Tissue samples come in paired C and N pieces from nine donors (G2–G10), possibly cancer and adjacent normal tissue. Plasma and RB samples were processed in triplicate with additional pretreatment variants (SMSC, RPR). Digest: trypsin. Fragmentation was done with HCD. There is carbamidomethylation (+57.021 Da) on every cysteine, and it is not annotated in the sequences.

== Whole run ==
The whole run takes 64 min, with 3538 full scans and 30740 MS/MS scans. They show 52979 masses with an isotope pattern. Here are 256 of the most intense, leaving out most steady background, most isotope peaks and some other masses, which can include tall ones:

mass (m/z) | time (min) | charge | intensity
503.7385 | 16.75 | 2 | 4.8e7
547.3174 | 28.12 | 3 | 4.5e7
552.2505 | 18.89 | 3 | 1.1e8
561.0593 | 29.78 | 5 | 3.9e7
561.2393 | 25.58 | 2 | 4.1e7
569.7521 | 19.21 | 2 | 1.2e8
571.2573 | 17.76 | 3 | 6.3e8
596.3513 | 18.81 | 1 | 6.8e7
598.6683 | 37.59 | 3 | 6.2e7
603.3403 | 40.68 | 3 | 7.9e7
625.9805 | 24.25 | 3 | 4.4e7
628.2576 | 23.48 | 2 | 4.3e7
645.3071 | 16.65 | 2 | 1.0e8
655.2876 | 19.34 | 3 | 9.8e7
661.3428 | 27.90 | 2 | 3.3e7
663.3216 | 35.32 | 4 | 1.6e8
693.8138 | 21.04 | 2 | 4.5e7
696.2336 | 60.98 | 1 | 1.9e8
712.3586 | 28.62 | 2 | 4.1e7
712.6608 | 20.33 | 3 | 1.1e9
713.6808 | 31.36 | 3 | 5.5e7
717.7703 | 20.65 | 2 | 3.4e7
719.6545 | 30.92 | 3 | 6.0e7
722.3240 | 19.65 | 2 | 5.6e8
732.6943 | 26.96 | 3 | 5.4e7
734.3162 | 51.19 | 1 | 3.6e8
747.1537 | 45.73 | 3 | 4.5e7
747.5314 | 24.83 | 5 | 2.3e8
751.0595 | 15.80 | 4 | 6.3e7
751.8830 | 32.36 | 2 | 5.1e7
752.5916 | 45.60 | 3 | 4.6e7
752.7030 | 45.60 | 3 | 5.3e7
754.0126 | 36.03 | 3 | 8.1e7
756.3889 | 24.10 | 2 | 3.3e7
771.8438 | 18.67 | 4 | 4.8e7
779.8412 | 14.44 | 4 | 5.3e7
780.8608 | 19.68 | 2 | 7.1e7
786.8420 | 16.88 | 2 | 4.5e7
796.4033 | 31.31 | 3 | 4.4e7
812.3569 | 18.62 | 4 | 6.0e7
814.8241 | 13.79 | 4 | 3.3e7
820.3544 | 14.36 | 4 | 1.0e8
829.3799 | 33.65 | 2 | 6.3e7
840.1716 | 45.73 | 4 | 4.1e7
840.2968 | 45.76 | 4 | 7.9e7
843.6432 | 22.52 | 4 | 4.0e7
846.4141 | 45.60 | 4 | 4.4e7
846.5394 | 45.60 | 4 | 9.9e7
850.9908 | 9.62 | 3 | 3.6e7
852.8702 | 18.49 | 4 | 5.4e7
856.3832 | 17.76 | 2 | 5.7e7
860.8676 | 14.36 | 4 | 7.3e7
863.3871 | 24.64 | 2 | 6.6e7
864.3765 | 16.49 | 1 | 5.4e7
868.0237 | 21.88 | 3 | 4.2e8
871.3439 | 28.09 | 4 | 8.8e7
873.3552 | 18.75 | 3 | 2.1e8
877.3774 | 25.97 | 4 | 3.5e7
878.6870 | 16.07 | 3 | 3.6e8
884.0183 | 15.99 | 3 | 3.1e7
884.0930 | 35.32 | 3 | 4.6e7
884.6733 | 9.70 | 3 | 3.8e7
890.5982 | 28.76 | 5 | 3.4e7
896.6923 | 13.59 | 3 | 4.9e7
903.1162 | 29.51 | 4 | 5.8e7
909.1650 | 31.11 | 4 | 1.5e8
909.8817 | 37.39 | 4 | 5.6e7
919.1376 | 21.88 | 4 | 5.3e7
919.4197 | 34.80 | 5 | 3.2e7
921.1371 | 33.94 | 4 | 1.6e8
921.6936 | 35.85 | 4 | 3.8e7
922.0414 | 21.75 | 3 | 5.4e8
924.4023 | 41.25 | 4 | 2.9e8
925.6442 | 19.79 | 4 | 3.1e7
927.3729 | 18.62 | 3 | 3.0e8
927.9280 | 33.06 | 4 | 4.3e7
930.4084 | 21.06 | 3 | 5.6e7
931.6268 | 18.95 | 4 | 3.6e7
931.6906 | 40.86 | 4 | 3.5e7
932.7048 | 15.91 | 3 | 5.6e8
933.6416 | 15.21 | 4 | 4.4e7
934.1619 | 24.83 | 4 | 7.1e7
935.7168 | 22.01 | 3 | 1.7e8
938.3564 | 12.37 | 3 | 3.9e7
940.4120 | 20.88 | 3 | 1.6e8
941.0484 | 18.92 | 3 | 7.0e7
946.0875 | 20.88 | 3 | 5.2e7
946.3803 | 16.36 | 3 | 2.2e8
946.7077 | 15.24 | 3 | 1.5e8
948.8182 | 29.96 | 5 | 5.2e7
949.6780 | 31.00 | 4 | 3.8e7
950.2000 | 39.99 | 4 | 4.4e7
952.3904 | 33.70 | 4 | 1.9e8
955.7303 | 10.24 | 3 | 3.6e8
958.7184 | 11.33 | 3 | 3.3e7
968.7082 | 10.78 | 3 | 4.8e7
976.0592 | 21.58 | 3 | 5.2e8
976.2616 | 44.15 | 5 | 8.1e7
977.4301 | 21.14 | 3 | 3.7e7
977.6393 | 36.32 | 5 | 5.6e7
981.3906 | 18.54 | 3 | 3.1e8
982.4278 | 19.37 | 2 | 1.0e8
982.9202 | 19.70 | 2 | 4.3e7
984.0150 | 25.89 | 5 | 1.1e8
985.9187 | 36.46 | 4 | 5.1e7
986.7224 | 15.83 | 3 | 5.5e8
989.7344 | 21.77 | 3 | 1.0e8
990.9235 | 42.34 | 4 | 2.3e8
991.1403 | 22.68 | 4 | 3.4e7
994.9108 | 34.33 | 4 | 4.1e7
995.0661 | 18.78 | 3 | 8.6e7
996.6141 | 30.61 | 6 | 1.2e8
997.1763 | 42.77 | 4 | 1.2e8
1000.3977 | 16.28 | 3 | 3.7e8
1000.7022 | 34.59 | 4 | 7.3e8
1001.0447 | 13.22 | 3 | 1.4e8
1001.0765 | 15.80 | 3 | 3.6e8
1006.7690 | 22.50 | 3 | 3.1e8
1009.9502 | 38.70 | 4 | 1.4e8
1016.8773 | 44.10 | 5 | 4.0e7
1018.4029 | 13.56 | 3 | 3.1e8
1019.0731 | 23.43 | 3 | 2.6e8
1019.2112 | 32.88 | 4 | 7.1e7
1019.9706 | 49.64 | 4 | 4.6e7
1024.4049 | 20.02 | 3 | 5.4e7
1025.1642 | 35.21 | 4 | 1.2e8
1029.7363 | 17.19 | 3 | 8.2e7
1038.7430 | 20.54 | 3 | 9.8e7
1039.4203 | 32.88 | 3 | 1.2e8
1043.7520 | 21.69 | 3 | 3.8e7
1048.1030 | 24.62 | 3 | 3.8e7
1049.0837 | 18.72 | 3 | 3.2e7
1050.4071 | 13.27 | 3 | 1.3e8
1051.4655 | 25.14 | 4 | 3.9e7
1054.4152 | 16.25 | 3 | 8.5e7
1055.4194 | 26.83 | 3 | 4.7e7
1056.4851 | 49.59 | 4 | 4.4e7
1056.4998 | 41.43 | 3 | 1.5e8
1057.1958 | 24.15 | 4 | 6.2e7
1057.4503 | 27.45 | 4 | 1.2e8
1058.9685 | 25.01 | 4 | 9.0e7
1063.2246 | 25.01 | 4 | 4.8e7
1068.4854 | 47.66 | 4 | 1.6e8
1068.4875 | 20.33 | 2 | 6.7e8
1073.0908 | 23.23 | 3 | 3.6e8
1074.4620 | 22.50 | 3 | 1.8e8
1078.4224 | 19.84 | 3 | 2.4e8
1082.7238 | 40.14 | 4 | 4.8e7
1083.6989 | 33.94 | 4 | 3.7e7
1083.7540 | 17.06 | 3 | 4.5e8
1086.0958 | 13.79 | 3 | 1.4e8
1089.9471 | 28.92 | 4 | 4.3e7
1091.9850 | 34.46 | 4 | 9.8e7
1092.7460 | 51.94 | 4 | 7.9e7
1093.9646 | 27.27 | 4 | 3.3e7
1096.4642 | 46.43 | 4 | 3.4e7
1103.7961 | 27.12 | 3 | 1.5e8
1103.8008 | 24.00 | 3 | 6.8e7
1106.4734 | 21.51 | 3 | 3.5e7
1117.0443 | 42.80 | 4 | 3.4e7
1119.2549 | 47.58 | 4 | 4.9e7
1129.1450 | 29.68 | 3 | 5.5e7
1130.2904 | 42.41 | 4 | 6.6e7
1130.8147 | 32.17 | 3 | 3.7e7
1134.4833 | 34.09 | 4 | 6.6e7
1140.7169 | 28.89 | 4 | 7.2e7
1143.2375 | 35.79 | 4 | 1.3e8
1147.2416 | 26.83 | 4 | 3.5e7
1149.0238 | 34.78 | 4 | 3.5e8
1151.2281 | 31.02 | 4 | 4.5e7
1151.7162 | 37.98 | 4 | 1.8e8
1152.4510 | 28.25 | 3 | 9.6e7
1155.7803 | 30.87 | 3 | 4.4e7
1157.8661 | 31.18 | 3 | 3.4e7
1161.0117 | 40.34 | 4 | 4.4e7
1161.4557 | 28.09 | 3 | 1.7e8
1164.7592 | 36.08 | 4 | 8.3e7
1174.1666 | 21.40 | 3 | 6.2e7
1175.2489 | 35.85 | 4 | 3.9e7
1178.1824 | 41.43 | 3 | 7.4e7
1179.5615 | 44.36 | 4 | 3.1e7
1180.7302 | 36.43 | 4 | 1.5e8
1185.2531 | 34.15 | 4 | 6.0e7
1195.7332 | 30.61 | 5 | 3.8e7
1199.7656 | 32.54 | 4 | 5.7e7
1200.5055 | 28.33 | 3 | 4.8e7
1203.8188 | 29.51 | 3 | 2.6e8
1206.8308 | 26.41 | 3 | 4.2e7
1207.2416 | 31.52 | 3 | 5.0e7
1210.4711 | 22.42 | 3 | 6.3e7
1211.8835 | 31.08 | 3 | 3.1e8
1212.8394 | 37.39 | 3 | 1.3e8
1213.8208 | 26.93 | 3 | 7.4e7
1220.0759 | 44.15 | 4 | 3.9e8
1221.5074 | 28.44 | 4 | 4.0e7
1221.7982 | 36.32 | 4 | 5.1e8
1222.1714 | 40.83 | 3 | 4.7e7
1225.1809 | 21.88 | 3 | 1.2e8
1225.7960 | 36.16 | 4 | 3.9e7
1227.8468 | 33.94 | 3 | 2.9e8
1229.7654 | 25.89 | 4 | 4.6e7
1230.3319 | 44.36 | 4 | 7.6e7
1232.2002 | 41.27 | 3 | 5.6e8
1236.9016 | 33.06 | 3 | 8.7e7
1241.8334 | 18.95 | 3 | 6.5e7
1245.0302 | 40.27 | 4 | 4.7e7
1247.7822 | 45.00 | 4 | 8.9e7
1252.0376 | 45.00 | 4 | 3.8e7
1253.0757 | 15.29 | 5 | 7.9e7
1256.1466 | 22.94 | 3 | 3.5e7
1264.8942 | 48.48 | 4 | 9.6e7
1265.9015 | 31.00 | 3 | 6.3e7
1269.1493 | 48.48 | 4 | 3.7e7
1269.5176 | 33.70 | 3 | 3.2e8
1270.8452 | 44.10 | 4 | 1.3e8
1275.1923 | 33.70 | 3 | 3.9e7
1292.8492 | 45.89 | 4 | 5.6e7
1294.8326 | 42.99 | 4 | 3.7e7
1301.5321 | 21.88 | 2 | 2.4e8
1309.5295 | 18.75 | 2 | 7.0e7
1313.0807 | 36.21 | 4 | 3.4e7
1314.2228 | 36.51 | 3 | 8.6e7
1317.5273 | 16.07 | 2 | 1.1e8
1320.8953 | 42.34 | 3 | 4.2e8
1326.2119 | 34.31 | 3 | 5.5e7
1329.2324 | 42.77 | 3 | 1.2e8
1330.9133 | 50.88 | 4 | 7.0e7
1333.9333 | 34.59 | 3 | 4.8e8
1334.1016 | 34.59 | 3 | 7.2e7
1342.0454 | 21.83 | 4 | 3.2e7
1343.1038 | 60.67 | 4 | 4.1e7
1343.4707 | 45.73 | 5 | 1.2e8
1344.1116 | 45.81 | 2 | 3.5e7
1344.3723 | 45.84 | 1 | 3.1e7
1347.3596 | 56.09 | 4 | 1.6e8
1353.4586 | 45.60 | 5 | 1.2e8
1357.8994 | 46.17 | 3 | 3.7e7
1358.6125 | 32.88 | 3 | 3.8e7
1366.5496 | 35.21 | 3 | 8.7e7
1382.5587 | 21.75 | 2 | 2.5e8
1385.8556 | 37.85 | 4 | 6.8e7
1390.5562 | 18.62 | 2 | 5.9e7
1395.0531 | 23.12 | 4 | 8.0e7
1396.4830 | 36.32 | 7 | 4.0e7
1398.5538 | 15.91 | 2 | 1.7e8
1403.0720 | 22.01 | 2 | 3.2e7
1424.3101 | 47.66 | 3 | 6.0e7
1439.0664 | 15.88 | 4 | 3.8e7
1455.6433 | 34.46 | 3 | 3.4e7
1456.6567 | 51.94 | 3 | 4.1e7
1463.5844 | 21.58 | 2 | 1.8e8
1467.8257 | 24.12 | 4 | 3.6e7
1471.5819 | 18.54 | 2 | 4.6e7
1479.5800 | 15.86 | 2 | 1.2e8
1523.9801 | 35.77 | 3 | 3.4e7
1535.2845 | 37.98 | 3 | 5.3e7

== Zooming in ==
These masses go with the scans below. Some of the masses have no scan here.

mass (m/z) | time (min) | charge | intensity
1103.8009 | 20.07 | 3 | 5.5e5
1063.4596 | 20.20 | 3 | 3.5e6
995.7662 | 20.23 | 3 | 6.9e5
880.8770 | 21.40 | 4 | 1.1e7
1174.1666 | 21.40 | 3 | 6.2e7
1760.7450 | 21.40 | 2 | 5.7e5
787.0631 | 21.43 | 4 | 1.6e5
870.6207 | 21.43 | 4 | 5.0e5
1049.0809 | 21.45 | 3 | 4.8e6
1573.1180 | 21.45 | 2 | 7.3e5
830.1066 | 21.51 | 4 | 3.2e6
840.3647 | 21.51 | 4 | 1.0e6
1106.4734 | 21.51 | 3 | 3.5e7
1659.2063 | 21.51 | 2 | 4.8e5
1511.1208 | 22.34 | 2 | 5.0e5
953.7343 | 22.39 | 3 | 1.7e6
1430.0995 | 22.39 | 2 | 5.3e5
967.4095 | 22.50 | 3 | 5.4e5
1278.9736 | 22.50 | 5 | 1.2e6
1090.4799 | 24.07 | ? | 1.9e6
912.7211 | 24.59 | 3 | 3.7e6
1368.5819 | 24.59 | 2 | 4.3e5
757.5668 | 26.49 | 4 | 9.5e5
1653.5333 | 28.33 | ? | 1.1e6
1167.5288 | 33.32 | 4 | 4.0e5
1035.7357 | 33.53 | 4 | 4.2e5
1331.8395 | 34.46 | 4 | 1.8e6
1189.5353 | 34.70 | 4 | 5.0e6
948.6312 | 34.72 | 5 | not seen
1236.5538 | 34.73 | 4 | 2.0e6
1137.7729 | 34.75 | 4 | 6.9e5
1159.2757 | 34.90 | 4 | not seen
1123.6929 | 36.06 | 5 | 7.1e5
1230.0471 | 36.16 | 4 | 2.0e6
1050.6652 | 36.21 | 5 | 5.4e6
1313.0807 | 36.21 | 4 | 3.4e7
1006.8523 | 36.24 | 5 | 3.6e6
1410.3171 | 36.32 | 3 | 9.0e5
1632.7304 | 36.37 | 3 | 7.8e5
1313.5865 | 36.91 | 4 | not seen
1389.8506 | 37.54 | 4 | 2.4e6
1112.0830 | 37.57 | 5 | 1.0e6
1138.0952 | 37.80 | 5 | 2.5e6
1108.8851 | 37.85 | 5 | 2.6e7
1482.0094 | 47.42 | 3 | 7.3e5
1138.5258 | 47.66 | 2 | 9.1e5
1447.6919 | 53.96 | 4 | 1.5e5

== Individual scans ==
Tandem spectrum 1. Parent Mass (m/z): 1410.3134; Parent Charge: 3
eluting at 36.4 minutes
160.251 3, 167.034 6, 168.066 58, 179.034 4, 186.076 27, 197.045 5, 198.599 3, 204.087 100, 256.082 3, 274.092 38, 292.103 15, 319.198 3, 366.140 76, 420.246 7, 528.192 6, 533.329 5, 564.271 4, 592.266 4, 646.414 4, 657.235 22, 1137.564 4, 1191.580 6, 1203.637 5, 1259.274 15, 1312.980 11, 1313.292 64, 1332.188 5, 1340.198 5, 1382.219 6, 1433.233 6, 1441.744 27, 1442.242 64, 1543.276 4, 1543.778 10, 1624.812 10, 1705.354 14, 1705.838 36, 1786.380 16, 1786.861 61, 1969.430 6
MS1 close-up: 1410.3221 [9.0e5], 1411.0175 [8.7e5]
Putative peptide: MVSHHN[+1548.5448]LTTGATLINEQWLLTTAK with an M+1 precursor (confidence 90%)
Fragment annotation:
168.066 → HexNAc-2H2O
186.076 → HexNAc-H2O
204.087 → HexNAc
274.092 → NeuAc-H2O
292.103 → NeuAc
319.198 → y3
366.140 → HexHexNAc
420.246 → y4
528.192 → Hex2HexNAc
533.329 → y5
564.271 → a5
592.266 → b5
646.414 → y6
657.235 → HexHexNAcNeuAc
1203.637 → y10
1340.198 → Y0++
1441.744 → Y1++
1442.242 → Y1++ isotope
1543.276 → Y2++
1543.778 → Y2++ isotope

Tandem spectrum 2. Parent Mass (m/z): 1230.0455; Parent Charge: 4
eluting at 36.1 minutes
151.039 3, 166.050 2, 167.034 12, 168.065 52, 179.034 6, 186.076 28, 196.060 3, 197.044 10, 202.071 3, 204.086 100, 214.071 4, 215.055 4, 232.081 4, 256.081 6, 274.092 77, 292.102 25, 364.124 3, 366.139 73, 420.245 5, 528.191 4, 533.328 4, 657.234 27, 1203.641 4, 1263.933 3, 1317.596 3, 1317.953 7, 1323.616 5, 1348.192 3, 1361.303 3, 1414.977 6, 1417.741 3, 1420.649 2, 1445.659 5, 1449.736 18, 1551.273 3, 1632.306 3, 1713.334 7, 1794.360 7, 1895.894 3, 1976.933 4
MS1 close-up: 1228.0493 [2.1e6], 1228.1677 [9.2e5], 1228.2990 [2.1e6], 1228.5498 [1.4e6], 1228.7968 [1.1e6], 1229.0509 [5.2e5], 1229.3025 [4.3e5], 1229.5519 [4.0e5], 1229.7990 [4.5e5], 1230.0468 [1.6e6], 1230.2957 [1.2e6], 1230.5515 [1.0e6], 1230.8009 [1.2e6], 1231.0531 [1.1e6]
Putative peptide: not identified

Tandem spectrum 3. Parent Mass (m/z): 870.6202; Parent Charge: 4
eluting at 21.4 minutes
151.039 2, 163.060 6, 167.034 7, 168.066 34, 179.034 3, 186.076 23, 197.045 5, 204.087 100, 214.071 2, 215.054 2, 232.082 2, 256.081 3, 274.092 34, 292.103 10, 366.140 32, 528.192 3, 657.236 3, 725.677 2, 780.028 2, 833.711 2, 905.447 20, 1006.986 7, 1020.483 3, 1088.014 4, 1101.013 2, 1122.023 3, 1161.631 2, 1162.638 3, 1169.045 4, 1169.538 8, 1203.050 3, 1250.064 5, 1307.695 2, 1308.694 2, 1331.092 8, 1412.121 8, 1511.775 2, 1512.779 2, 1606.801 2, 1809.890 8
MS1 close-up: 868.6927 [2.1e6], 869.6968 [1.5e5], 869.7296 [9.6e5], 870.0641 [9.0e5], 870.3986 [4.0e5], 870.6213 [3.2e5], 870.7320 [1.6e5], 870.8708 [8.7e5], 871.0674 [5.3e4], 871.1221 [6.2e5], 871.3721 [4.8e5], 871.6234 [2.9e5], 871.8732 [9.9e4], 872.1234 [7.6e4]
Putative peptide: no confident match

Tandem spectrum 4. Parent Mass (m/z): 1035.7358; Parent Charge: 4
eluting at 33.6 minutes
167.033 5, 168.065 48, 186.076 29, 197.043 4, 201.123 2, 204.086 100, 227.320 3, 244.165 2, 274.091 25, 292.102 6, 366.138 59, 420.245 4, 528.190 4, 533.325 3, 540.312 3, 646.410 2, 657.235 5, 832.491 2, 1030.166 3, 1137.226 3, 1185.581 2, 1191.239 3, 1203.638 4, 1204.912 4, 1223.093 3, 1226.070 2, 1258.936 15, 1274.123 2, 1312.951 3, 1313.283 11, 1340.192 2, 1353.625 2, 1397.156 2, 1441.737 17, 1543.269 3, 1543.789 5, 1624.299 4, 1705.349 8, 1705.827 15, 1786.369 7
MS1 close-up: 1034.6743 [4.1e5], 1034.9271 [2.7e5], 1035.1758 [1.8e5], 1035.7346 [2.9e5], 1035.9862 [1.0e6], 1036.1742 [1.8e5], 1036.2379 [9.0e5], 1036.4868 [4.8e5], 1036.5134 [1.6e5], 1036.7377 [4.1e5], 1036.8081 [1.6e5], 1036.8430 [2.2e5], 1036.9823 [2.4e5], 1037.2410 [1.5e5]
Putative peptide: MVSHHNLTTGATLINEQWLLTTAK, glycosylated (about 1461 Da of glycan, composition uncertain) (confidence 90%)
Fragment annotation:
168.065 → HexNAc-2H2O
186.076 → HexNAc-H2O
201.123 → y2-NH3
204.086 → HexNAc
366.138 → HexHexNAc
420.245 → y4
528.190 → Hex2HexNAc
533.325 → y5
646.410 → y6
832.491 → y7
1137.226 → Y4+++
1191.239 → Y5+++
1203.638 → y10
1223.093 → b22-NH3++
1340.192 → Y0++
1441.737 → Y1++
1543.269 → Y2++
1624.299 → Y3++
1705.349 → Y4++
1786.369 → Y5++

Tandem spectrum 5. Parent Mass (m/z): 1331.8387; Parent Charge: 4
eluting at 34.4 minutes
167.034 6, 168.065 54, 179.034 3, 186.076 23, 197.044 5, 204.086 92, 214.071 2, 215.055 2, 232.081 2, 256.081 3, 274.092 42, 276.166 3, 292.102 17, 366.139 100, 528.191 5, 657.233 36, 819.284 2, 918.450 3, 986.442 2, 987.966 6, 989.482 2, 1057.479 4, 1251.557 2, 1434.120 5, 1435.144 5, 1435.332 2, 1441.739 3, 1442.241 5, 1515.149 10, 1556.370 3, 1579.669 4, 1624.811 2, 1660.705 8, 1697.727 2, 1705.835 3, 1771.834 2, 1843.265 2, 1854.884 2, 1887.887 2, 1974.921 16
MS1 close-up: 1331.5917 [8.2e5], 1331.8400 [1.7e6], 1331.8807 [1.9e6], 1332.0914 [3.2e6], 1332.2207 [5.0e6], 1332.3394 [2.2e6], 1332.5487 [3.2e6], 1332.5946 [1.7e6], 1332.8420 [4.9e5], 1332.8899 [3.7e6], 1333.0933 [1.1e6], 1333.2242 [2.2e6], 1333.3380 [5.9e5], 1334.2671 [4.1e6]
Putative peptide: unknown

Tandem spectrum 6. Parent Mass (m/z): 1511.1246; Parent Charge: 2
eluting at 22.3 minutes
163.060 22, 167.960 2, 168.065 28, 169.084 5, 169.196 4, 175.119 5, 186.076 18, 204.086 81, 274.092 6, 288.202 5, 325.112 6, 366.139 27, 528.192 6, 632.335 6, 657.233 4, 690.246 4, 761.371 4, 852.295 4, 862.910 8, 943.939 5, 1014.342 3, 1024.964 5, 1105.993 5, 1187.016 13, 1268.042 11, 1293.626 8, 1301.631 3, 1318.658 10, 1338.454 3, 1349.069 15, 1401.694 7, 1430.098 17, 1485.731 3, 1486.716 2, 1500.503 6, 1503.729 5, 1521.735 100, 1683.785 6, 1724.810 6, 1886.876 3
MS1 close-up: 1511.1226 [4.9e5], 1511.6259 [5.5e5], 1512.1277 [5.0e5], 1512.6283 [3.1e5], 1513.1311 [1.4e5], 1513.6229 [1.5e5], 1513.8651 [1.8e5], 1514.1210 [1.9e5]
Putative peptide: IDSTGNVTNELR carrying about 1703 Da of N-glycan of unsettled composition (confidence 90%)
Fragment annotation:
168.065 → HexNAc-2H2O
175.119 → y1
186.076 → HexNAc-H2O
204.086 → HexNAc
288.202 → y2
366.139 → HexHexNAc
528.192 → Hex2HexNAc
632.335 → y5
761.371 → Y1++
862.910 → Y2++
943.939 → Y3++
1024.964 → Y4++
1105.993 → Y5++
1318.658 → Y0
1521.735 → Y1
1724.810 → Y2
1886.876 → Y3

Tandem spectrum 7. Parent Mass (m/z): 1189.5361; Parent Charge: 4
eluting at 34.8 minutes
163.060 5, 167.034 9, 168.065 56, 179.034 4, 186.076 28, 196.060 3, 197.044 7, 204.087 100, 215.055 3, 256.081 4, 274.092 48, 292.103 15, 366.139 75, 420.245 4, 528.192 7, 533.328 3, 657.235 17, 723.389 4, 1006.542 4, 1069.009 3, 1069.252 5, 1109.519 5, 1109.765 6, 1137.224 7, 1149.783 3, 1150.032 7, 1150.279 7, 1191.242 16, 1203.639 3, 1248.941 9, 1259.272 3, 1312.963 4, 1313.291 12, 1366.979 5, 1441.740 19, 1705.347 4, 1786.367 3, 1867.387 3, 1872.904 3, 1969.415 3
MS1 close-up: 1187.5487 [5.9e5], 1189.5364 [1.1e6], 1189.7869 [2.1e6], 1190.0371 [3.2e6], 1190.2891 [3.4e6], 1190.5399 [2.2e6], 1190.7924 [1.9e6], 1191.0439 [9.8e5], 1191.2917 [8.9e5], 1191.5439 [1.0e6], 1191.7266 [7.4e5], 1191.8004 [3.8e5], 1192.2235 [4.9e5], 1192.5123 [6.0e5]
Putative peptide: unassigned

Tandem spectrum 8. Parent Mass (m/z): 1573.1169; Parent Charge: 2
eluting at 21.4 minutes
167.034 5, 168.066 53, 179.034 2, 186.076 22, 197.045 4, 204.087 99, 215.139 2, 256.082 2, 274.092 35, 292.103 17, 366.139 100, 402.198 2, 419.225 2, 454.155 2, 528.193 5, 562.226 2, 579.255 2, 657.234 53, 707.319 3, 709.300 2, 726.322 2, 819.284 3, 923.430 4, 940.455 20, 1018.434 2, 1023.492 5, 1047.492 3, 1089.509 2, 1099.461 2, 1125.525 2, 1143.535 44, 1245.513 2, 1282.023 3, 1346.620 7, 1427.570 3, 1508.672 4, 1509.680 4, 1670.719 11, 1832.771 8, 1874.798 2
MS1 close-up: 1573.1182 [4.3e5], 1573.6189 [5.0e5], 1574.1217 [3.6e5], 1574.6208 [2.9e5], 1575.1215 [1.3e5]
Putative peptide: TLFCN[+2204.7724]ASK (confidence 90%)
Fragment annotation:
168.066 → HexNAc-2H2O
186.076 → HexNAc-H2O
204.087 → HexNAc
215.139 → b2
274.092 → NeuAc-H2O
292.103 → NeuAc
366.139 → HexHexNAc
402.198 → y4-NH3
419.225 → y4
528.193 → Hex2HexNAc
562.226 → y5-NH3
579.255 → y5
657.234 → HexHexNAcNeuAc
707.319 → b6
709.300 → y6-NH3
726.322 → y6
940.455 → Y0
1143.535 → Y1
1346.620 → Y2
1508.672 → Y3
1509.680 → Y3 isotope
1670.719 → Y4
1832.771 → Y5

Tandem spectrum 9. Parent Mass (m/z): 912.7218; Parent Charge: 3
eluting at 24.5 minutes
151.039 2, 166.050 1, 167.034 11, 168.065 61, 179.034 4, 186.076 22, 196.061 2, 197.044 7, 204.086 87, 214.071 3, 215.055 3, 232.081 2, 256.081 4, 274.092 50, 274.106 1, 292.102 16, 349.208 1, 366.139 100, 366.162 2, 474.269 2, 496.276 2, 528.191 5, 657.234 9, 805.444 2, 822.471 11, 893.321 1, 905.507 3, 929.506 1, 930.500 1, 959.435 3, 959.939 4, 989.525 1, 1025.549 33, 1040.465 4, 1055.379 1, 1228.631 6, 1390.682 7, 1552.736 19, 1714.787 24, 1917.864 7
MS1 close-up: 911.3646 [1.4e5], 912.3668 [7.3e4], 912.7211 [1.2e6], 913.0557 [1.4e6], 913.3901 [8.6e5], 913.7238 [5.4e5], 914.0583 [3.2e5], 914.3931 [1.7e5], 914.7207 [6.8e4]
Putative peptide: VLN[+1913.6770]FTTK (confidence 90%)
Fragment annotation:
168.065 → HexNAc-2H2O
186.076 → HexNAc-H2O
204.086 → HexNAc
274.092 → NeuAc-H2O
292.102 → NeuAc
349.208 → y3
366.139 → HexHexNAc
474.269 → b4
496.276 → y4
528.191 → Hex2HexNAc
657.234 → HexHexNAcNeuAc
822.471 → Y0
1025.549 → Y1
1228.631 → Y2
1390.682 → Y3
1552.736 → Y4
1714.787 → Y5

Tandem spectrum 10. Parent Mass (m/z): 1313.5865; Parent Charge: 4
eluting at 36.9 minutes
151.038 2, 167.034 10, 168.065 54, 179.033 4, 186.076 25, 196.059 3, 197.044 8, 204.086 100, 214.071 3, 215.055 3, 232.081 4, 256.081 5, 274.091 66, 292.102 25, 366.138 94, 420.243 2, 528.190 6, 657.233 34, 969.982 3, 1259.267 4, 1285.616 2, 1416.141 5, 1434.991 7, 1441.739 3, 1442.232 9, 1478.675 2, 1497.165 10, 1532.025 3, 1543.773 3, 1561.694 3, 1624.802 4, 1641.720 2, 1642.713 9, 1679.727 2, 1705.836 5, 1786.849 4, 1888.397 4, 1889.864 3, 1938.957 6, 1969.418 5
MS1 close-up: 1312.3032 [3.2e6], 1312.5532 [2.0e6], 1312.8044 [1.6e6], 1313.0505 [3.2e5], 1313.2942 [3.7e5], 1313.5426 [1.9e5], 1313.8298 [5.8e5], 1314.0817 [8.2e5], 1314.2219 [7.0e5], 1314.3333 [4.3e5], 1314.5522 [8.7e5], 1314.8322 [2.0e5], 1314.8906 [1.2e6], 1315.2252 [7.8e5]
Putative peptide: no reliable match

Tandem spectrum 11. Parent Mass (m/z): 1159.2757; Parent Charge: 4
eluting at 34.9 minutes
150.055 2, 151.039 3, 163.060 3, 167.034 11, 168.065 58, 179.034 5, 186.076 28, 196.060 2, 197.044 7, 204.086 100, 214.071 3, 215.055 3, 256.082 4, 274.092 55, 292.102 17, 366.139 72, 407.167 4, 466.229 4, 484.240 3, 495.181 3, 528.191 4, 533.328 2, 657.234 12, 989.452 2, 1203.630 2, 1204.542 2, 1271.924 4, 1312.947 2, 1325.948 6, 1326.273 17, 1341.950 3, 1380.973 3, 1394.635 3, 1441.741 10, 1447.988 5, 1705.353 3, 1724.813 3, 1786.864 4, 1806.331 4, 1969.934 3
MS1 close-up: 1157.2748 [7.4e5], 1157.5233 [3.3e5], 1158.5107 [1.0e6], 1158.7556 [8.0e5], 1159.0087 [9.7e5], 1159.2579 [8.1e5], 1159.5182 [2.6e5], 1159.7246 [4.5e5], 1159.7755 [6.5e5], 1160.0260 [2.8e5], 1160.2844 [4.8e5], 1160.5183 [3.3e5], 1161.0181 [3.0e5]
Putative peptide: none found

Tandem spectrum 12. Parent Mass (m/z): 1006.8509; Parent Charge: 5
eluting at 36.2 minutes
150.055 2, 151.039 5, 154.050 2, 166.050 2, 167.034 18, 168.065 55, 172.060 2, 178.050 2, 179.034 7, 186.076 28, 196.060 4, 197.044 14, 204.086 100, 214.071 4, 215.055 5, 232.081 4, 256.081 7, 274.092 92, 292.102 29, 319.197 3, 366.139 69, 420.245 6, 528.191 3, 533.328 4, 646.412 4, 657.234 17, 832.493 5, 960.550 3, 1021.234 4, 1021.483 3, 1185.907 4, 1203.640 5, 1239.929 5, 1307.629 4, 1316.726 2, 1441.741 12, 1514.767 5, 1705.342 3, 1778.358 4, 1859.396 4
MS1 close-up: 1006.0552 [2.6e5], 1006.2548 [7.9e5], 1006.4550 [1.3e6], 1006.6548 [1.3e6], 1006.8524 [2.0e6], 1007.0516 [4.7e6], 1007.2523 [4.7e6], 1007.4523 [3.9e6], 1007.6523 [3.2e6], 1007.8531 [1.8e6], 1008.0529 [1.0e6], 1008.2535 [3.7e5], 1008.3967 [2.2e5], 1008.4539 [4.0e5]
Putative peptide: MVSHHN[+2350.8304]LTTGATLINEQWLLTTAK (confidence 90%)
Fragment annotation:
168.065 → HexNAc-2H2O
186.076 → HexNAc-H2O
204.086 → HexNAc
274.092 → NeuAc-H2O
292.102 → NeuAc
319.197 → y3
366.139 → HexHexNAc
420.245 → y4
528.191 → Hex2HexNAc
533.328 → y5
646.412 → y6
657.234 → HexHexNAcNeuAc
832.493 → y7
960.550 → y8
1021.483 → b9
1203.640 → y10
1316.726 → y11
1441.741 → Y1++
1514.767 → Y1+Fuc++
1705.342 → Y4++

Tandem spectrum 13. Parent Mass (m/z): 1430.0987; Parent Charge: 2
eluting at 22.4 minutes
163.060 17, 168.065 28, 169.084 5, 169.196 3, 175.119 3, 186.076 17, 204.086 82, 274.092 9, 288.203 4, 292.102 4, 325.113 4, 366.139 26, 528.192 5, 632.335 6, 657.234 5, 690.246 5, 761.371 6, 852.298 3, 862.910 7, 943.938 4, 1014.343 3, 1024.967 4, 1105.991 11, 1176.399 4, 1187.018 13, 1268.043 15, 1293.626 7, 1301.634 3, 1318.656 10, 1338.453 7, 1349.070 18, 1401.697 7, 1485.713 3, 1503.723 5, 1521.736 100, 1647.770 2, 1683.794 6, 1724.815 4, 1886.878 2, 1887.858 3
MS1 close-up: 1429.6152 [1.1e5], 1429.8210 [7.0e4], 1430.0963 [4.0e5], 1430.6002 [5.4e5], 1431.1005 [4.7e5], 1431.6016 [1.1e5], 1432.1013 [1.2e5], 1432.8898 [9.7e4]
Putative peptide: IDSTGNVTNELR plus an N-glycan near 1541 Da; its composition is open (confidence 90%)
Fragment annotation:
168.065 → HexNAc-2H2O
175.119 → y1
186.076 → HexNAc-H2O
204.086 → HexNAc
288.203 → y2
366.139 → HexHexNAc
528.192 → Hex2HexNAc
632.335 → y5
761.371 → Y1++
862.910 → Y2++
943.938 → Y3++
1024.967 → Y4++
1105.991 → Y5++
1318.656 → Y0
1521.736 → Y1
1724.815 → Y2
1886.878 → Y3

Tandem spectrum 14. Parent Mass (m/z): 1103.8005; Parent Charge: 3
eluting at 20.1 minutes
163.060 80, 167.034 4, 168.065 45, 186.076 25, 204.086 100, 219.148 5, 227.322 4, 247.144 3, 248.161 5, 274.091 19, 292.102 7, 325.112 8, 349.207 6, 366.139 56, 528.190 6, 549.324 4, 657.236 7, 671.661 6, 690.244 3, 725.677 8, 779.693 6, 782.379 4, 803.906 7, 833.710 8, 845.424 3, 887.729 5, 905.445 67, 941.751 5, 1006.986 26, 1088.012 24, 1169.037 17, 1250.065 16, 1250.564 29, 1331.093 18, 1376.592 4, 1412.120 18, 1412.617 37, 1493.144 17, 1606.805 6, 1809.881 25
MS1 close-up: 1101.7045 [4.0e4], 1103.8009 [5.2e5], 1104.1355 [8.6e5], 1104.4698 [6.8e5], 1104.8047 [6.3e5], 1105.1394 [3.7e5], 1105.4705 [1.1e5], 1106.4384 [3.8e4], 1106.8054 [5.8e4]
Putative peptide: FVEGSHNSTVSLTTK carrying about 1703 Da of N-glycan of unsettled composition (confidence 90%)
Fragment annotation:
168.065 → HexNAc-2H2O
186.076 → HexNAc-H2O
204.086 → HexNAc
219.148 → a2
247.144 → b2
248.161 → y2
349.207 → y3
366.139 → HexHexNAc
528.190 → Hex2HexNAc
549.324 → y5
671.661 → Y2+++
725.677 → Y3+++
779.693 → Y4+++
803.906 → Y0++
833.710 → Y5+++
905.445 → Y1++
1006.986 → Y2++
1088.012 → Y3++
1169.037 → Y4++
1250.065 → Y5++
1250.564 → Y5++ isotope
1606.805 → Y0
1809.881 → Y1

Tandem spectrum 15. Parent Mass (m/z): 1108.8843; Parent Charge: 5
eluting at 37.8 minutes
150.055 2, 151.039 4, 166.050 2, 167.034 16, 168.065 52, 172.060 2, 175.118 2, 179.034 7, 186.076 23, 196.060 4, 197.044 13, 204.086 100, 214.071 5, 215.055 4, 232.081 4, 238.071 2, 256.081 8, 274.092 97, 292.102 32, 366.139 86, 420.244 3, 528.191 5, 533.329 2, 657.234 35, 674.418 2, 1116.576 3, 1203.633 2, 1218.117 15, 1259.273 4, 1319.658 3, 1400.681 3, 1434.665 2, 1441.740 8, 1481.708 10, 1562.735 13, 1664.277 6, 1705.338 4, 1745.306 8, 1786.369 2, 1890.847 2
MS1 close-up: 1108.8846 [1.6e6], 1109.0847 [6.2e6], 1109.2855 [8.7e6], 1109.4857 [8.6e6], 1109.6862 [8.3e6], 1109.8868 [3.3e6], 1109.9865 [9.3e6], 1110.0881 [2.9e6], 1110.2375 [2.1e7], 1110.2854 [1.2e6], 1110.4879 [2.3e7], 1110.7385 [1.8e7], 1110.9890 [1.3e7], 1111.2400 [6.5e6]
Putative peptide: no reliable match

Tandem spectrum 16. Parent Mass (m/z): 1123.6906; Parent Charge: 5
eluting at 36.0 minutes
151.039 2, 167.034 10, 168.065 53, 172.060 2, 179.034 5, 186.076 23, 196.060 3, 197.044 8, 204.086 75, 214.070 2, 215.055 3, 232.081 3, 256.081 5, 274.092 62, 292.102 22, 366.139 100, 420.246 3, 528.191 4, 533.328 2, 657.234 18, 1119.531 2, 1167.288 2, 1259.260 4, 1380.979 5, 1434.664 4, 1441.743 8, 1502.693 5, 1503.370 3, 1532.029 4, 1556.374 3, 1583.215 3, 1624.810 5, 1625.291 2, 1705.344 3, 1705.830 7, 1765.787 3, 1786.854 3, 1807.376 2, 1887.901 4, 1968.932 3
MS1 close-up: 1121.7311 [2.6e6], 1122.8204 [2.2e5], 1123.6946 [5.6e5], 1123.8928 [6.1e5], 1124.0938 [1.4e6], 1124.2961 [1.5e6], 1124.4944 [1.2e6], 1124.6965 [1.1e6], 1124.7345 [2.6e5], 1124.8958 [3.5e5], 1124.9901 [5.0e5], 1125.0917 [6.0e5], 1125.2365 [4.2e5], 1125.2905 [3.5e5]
Putative peptide: no peptide assigned

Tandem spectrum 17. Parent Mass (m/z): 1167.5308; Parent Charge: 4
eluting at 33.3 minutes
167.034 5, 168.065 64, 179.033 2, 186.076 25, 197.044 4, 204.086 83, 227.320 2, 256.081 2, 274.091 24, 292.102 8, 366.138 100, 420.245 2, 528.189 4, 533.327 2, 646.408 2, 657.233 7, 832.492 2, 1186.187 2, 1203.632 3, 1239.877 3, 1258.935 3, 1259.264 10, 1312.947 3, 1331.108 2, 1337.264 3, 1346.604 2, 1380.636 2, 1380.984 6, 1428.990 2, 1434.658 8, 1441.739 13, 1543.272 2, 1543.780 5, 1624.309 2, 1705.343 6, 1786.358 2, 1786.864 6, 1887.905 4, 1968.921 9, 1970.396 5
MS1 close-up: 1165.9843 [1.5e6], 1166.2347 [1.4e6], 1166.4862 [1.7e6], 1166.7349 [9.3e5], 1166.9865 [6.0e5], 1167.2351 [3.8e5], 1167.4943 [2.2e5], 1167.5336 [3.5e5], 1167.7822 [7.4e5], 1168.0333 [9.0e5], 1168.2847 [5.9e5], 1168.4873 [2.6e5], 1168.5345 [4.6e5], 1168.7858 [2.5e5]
Putative peptide: MVSHHNLTTGATLINEQWLLTTAK plus an N-glycan near 1988 Da; its composition is open (confidence 90%)
Fragment annotation:
168.065 → HexNAc-2H2O
186.076 → HexNAc-H2O
204.086 → HexNAc
366.138 → HexHexNAc
420.245 → y4
528.189 → Hex2HexNAc
533.327 → y5
646.408 → y6
832.492 → y7
1203.632 → y10
1441.739 → Y1++
1543.272 → Y2++
1543.780 → Y2++ isotope
1624.309 → Y3++
1705.343 → Y4++
1786.358 → Y5++
1786.864 → Y5++ isotope

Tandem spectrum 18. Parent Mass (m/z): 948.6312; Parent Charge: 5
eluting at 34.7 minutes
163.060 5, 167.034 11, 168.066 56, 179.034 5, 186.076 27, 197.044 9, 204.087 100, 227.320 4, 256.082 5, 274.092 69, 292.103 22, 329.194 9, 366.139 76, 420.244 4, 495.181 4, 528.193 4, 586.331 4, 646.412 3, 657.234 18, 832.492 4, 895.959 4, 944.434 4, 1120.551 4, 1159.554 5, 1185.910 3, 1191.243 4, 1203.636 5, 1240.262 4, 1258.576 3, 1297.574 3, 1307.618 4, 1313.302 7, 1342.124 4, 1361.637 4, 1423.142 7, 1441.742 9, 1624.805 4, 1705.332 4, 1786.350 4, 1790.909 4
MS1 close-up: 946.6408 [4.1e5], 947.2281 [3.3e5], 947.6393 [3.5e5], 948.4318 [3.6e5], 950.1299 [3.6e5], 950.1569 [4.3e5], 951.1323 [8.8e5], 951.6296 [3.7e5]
Putative peptide: unidentified

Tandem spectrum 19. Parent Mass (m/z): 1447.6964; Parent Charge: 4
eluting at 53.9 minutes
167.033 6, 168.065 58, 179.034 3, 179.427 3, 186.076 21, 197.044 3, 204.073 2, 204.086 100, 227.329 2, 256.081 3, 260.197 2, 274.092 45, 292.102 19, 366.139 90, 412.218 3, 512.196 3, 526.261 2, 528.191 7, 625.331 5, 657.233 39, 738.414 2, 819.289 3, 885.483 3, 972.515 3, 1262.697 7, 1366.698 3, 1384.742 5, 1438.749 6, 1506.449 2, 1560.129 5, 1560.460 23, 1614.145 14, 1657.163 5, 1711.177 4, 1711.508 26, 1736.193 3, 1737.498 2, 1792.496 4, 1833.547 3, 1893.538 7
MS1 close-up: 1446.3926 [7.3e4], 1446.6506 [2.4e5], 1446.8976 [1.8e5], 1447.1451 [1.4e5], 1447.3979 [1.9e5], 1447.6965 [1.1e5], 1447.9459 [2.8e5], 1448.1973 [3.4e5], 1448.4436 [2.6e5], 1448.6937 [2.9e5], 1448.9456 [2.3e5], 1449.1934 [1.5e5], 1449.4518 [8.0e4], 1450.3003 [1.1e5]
Putative peptide: unknown

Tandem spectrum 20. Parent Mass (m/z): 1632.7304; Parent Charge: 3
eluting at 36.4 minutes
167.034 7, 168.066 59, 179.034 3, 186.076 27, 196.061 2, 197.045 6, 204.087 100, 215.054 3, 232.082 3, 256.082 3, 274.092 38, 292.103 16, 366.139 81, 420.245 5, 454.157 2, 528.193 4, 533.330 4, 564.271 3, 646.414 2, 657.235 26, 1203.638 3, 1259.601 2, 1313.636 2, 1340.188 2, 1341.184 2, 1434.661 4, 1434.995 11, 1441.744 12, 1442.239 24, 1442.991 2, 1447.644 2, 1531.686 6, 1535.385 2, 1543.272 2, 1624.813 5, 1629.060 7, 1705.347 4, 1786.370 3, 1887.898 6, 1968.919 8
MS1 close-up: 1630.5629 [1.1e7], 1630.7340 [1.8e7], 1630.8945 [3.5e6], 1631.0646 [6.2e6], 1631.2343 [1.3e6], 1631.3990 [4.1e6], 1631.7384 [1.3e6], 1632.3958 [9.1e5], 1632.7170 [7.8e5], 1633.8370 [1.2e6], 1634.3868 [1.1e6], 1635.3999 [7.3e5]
Putative peptide: no reliable match

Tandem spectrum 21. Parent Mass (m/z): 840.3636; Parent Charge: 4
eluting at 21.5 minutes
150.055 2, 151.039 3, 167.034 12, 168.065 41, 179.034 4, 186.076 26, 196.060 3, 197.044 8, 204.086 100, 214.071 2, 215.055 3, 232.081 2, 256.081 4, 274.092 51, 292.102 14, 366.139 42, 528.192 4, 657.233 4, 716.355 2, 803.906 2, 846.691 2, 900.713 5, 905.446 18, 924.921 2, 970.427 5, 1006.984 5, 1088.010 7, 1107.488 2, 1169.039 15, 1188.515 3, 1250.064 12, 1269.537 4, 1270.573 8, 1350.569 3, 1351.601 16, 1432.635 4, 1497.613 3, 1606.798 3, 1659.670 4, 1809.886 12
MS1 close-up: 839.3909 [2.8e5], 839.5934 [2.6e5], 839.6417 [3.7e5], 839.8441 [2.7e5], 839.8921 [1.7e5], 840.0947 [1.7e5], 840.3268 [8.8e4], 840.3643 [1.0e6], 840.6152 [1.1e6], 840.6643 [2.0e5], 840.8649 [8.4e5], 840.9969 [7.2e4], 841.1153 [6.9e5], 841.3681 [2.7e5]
Putative peptide: no peptide assigned

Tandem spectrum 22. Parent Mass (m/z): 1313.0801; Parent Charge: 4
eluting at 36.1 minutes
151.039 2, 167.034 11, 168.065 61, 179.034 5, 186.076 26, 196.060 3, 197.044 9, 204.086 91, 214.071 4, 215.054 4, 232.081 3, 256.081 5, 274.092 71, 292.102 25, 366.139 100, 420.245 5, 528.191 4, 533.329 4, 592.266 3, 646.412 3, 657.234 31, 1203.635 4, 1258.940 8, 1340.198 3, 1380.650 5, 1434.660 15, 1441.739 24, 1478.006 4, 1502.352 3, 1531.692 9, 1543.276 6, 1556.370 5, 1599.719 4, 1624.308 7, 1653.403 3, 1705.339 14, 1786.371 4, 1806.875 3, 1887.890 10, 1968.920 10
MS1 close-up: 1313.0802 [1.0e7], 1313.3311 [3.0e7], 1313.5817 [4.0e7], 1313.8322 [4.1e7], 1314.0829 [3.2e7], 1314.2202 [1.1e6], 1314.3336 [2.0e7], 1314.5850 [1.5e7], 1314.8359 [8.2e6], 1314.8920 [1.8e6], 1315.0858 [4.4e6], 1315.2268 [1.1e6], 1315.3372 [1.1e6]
Putative peptide: MVSHHN[+2569.9046]LTTGATLINEQWLLTTAK (confidence 90%)
Fragment annotation:
168.065 → HexNAc-2H2O
186.076 → HexNAc-H2O
204.086 → HexNAc
274.092 → NeuAc-H2O
292.102 → NeuAc
366.139 → HexHexNAc
420.245 → y4
528.191 → Hex2HexNAc
533.329 → y5
592.266 → b5
646.412 → y6
657.234 → HexHexNAcNeuAc
1203.635 → y10
1340.198 → Y0++
1441.739 → Y1++
1543.276 → Y2++
1624.308 → Y3++
1705.339 → Y4++
1786.371 → Y5++

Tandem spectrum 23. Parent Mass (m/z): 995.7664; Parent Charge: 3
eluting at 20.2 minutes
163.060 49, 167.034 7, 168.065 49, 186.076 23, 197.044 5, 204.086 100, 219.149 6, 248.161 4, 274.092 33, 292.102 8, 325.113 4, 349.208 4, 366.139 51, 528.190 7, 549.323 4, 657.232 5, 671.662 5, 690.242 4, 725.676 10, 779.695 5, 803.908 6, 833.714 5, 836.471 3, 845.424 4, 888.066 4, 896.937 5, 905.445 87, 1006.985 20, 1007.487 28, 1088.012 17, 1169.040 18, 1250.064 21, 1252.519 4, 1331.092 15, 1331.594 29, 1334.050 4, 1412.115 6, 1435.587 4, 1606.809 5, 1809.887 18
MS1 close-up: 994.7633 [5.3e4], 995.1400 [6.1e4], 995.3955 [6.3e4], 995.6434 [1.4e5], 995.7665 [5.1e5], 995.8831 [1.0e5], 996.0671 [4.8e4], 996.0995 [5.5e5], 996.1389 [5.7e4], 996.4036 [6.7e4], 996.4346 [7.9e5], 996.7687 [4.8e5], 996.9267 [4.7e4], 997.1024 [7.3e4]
Putative peptide: FVEGSHNSTVSLTTK with an N-glycan of about 1378 Da, composition not settled (confidence 90%)
Fragment annotation:
168.065 → HexNAc-2H2O
186.076 → HexNAc-H2O
204.086 → HexNAc
219.149 → a2
248.161 → y2
349.208 → y3
366.139 → HexHexNAc
528.190 → Hex2HexNAc
549.323 → y5
671.662 → Y2+++
725.676 → Y3+++
779.695 → Y4+++
803.908 → Y0++
833.714 → Y5+++
836.471 → y8
905.445 → Y1++
1006.985 → Y2++
1007.487 → Y2++ isotope
1088.012 → Y3++
1169.040 → Y4++
1250.064 → Y5++
1606.809 → Y0
1809.887 → Y1

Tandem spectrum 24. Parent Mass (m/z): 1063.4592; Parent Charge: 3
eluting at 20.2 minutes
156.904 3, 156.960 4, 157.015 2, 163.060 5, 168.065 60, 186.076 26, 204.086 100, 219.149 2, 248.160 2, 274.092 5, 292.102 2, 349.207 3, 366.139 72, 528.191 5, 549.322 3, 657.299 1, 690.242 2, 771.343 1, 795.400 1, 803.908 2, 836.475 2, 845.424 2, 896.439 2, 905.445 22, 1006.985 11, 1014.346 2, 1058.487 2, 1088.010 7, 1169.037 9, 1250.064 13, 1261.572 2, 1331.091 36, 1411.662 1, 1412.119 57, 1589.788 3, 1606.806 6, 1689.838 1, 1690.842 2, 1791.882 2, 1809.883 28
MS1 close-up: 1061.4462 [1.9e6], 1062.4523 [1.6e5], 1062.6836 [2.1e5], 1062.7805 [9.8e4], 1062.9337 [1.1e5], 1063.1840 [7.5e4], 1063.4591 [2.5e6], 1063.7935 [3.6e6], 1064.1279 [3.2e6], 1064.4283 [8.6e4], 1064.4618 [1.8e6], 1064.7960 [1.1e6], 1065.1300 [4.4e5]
Putative peptide: FVEGSHNSTVSLTTK carrying about 1582 Da of N-glycan of unsettled composition (confidence 90%)
Fragment annotation:
168.065 → HexNAc-2H2O
186.076 → HexNAc-H2O
204.086 → HexNAc
219.149 → a2
248.160 → y2
349.207 → y3
366.139 → HexHexNAc
528.191 → Hex2HexNAc
549.322 → y5
657.299 → b6
771.343 → b7
803.908 → Y0++
836.475 → y8
905.445 → Y1++
1006.985 → Y2++
1058.487 → b10
1088.010 → Y3++
1169.037 → Y4++
1250.064 → Y5++
1606.806 → Y0
1809.883 → Y1

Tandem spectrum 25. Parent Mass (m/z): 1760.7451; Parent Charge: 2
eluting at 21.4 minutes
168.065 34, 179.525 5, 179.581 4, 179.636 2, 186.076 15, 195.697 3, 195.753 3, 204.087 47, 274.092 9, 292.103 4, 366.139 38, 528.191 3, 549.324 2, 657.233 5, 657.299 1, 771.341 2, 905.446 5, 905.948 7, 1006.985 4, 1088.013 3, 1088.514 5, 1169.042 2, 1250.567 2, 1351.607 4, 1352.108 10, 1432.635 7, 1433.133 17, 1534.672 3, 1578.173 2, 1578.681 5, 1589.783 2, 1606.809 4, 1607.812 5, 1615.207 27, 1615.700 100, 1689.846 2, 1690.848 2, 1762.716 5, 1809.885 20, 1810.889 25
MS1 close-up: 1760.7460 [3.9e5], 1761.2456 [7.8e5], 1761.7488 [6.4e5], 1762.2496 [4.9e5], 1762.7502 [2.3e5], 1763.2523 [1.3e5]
Putative peptide: FVEGSHN[+1913.6770]STVSLTTK (confidence 90%)
Fragment annotation:
168.065 → HexNAc-2H2O
186.076 → HexNAc-H2O
204.087 → HexNAc
274.092 → NeuAc-H2O
292.103 → NeuAc
366.139 → HexHexNAc
528.191 → Hex2HexNAc
549.324 → y5
657.233 → HexHexNAcNeuAc
657.299 → b6
771.341 → b7
905.446 → Y1++
905.948 → Y1++ isotope
1006.985 → Y2++
1088.013 → Y3++
1088.514 → Y3++ isotope
1169.042 → Y4++
1606.809 → Y0
1607.812 → Y0 isotope
1809.885 → Y1
1810.889 → Y1 isotope

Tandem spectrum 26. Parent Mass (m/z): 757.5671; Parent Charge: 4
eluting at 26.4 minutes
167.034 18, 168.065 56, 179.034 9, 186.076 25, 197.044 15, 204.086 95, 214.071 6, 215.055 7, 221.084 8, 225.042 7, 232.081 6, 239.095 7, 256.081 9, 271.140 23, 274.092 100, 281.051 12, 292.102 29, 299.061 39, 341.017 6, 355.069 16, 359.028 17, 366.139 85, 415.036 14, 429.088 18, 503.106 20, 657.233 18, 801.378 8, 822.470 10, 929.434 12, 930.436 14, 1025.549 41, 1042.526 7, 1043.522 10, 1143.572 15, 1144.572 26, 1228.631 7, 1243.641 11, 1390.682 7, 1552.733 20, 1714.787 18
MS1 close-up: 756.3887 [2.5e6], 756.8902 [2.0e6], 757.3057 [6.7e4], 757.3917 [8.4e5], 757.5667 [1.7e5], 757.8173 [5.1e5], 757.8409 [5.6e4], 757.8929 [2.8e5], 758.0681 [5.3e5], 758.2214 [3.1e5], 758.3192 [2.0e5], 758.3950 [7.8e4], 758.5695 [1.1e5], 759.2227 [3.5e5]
Putative peptide: unknown

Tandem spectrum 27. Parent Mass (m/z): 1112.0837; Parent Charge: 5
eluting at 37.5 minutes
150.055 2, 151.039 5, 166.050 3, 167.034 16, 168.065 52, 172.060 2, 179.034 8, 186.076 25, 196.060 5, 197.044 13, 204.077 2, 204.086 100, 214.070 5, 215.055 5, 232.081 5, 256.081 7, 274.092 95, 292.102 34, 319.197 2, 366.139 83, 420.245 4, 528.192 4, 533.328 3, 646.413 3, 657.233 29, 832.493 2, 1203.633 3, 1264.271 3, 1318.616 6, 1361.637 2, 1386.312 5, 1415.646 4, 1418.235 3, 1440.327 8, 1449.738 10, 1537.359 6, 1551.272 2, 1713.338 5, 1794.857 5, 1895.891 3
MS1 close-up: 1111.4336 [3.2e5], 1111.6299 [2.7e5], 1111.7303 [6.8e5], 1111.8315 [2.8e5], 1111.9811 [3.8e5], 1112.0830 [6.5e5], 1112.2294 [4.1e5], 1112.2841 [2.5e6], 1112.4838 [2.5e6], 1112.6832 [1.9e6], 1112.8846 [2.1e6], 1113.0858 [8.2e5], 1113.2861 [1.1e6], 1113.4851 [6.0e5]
Putative peptide: M[+15.9949]VSHHN[+2861.0001]LTTGATLINEQWLLTTAK (confidence 90%)
Fragment annotation:
168.065 → HexNAc-2H2O
186.076 → HexNAc-H2O
204.086 → HexNAc
274.092 → NeuAc-H2O
292.102 → NeuAc
319.197 → y3
366.139 → HexHexNAc
420.245 → y4
528.192 → Hex2HexNAc
533.328 → y5
646.413 → y6
657.233 → HexHexNAcNeuAc
832.493 → y7
1203.633 → y10
1449.738 → Y1++
1551.272 → Y2++
1713.338 → Y4++

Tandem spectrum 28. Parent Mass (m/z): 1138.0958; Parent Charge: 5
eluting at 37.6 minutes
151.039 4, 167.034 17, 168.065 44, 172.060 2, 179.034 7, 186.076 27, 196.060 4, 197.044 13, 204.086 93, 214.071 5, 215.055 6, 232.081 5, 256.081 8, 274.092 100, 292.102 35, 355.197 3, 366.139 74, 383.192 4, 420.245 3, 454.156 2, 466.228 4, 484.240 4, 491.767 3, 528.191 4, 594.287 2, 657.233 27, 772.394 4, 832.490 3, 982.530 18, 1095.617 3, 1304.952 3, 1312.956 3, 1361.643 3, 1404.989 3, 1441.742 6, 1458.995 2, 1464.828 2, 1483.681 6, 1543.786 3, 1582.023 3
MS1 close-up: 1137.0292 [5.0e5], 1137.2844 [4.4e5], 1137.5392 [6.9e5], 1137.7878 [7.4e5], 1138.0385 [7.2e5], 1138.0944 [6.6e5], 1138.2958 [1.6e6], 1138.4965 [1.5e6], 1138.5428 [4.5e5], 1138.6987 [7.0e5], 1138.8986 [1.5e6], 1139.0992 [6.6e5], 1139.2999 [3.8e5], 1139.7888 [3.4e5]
Putative peptide: not identified

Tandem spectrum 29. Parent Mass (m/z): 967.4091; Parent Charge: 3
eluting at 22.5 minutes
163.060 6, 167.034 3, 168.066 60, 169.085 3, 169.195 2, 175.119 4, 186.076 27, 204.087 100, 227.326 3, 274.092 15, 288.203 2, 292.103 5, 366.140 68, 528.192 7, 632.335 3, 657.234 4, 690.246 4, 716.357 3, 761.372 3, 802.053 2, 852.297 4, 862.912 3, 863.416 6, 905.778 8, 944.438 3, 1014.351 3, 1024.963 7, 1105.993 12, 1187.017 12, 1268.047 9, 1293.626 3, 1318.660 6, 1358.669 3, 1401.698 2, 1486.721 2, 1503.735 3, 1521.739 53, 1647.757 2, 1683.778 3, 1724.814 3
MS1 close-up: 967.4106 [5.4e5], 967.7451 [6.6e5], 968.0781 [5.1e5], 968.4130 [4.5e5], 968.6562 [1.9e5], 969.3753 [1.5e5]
Putative peptide: IDSTGNVTNELR with an N-glycan of about 1582 Da, composition not settled (confidence 90%)
Fragment annotation:
168.066 → HexNAc-2H2O
175.119 → y1
186.076 → HexNAc-H2O
204.087 → HexNAc
288.203 → y2
366.140 → HexHexNAc
528.192 → Hex2HexNAc
632.335 → y5
761.372 → Y1++
862.912 → Y2++
863.416 → Y2++ isotope
1024.963 → Y4++
1105.993 → Y5++
1318.660 → Y0
1521.739 → Y1
1724.814 → Y2

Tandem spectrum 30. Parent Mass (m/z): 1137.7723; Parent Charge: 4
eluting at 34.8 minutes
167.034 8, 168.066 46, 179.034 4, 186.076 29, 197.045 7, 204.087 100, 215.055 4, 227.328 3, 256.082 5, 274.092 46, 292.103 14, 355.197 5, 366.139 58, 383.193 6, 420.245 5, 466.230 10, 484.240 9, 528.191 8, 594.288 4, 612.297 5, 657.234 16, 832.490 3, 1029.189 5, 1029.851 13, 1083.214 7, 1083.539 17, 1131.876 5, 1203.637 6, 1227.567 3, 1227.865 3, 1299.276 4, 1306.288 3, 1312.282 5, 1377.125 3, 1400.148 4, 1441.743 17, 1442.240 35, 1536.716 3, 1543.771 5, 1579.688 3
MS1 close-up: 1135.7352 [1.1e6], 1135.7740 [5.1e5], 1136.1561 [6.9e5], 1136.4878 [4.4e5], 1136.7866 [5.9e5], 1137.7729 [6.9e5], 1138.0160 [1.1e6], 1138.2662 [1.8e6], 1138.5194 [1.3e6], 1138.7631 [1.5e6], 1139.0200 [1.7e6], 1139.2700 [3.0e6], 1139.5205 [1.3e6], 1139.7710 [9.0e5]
Putative peptide: no confident match

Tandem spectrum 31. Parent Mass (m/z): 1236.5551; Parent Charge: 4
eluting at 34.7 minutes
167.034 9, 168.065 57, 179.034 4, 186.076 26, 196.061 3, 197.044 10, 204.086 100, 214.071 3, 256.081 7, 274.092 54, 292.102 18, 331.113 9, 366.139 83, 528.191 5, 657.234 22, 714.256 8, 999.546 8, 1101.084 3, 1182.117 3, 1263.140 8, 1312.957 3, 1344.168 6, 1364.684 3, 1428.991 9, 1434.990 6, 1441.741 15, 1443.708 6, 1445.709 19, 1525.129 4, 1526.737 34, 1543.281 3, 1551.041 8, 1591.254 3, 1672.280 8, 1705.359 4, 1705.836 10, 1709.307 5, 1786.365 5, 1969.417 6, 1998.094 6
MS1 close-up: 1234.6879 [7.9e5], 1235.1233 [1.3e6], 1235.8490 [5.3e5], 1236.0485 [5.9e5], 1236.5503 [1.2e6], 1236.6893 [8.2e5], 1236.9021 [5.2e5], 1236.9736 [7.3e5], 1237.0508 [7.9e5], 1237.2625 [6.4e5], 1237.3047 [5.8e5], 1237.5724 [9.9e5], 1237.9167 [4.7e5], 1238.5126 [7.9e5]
Putative peptide: no confident match

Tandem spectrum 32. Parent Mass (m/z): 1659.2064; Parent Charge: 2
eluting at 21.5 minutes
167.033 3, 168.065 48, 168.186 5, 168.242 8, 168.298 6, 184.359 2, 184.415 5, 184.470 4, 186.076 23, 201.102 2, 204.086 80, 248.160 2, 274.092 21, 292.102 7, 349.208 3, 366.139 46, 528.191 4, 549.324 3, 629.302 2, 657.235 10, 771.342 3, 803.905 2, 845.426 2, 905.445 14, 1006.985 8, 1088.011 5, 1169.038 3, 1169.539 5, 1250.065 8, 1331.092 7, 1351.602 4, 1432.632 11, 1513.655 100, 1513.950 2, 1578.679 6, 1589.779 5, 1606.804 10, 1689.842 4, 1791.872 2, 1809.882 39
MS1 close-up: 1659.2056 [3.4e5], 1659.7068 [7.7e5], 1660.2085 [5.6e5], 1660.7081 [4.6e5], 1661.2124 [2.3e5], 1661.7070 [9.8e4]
Putative peptide: FVEGSHN[+1710.5977]STVSLTTK (confidence 90%)
Fragment annotation:
168.065 → HexNAc-2H2O
186.076 → HexNAc-H2O
204.086 → HexNAc
248.160 → y2
274.092 → NeuAc-H2O
292.102 → NeuAc
349.208 → y3
366.139 → HexHexNAc
528.191 → Hex2HexNAc
549.324 → y5
657.235 → HexHexNAcNeuAc
771.342 → b7
803.905 → Y0++
905.445 → Y1++
1006.985 → Y2++
1088.011 → Y3++
1169.038 → Y4++
1169.539 → Y4++ isotope
1250.065 → Y5++
1606.804 → Y0
1809.882 → Y1

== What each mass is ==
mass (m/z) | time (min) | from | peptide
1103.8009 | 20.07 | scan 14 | FVEGSHNSTVSLTTK, glycosylated (about 1703 Da of glycan, composition uncertain)
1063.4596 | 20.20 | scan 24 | FVEGSHNSTVSLTTK, glycosylated (about 1582 Da of glycan, composition uncertain)
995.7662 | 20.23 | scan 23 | FVEGSHNSTVSLTTK plus an N-glycan near 1378 Da; its composition is open
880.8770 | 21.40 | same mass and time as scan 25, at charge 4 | FVEGSHN[+1913.6770]STVSLTTK
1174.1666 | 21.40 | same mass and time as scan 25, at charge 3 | FVEGSHN[+1913.6770]STVSLTTK
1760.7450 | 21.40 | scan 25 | FVEGSHN[+1913.6770]STVSLTTK
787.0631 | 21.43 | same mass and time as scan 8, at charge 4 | TLFCN[+2204.7724]ASK
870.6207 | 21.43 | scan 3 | not assigned
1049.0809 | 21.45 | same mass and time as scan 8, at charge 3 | TLFCN[+2204.7724]ASK
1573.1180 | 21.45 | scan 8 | TLFCN[+2204.7724]ASK
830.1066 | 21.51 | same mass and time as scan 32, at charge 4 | FVEGSHN[+1710.5977]STVSLTTK
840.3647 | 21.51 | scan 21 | not assigned
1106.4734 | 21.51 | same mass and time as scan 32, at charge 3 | FVEGSHN[+1710.5977]STVSLTTK
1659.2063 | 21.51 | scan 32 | FVEGSHN[+1710.5977]STVSLTTK
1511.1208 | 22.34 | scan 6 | IDSTGNVTNELR carrying about 1703 Da of N-glycan of unsettled composition
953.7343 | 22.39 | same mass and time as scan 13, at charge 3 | IDSTGNVTNELR, glycosylated (about 1541 Da of glycan, composition uncertain)
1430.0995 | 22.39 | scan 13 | IDSTGNVTNELR carrying about 1541 Da of N-glycan of unsettled composition
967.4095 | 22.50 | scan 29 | IDSTGNVTNELR, glycosylated (about 1582 Da of glycan, composition uncertain)
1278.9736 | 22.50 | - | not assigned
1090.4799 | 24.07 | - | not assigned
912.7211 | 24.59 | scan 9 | VLN[+1913.6770]FTTK
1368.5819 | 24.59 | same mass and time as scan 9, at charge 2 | VLN[+1913.6770]FTTK
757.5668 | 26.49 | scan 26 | not assigned
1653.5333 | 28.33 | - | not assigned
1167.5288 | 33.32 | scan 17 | MVSHHNLTTGATLINEQWLLTTAK carrying about 1988 Da of N-glycan of unsettled composition
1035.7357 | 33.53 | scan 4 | MVSHHNLTTGATLINEQWLLTTAK carrying about 1461 Da of N-glycan of unsettled composition
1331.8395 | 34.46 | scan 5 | not assigned
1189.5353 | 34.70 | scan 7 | not assigned
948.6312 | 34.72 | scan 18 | not assigned
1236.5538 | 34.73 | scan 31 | not assigned
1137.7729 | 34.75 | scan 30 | not assigned
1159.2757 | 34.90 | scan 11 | not assigned
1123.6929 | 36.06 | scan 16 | not assigned
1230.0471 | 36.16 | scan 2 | not assigned
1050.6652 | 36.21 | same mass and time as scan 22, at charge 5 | MVSHHN[+2569.9046]LTTGATLINEQWLLTTAK
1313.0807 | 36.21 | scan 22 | MVSHHN[+2569.9046]LTTGATLINEQWLLTTAK
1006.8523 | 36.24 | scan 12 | MVSHHN[+2350.8304]LTTGATLINEQWLLTTAK
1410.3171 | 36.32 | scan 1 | MVSHHN[+1548.5448]LTTGATLINEQWLLTTAK with an M+1 precursor
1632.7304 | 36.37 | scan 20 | not assigned
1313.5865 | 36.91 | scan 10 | not assigned
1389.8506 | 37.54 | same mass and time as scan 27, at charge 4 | M[+15.9949]VSHHN[+2861.0001]LTTGATLINEQWLLTTAK
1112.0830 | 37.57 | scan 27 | M[+15.9949]VSHHN[+2861.0001]LTTGATLINEQWLLTTAK
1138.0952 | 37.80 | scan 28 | not assigned
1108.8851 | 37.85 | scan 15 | not assigned
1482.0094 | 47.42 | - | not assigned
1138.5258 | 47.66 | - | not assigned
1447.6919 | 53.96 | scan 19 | not assigned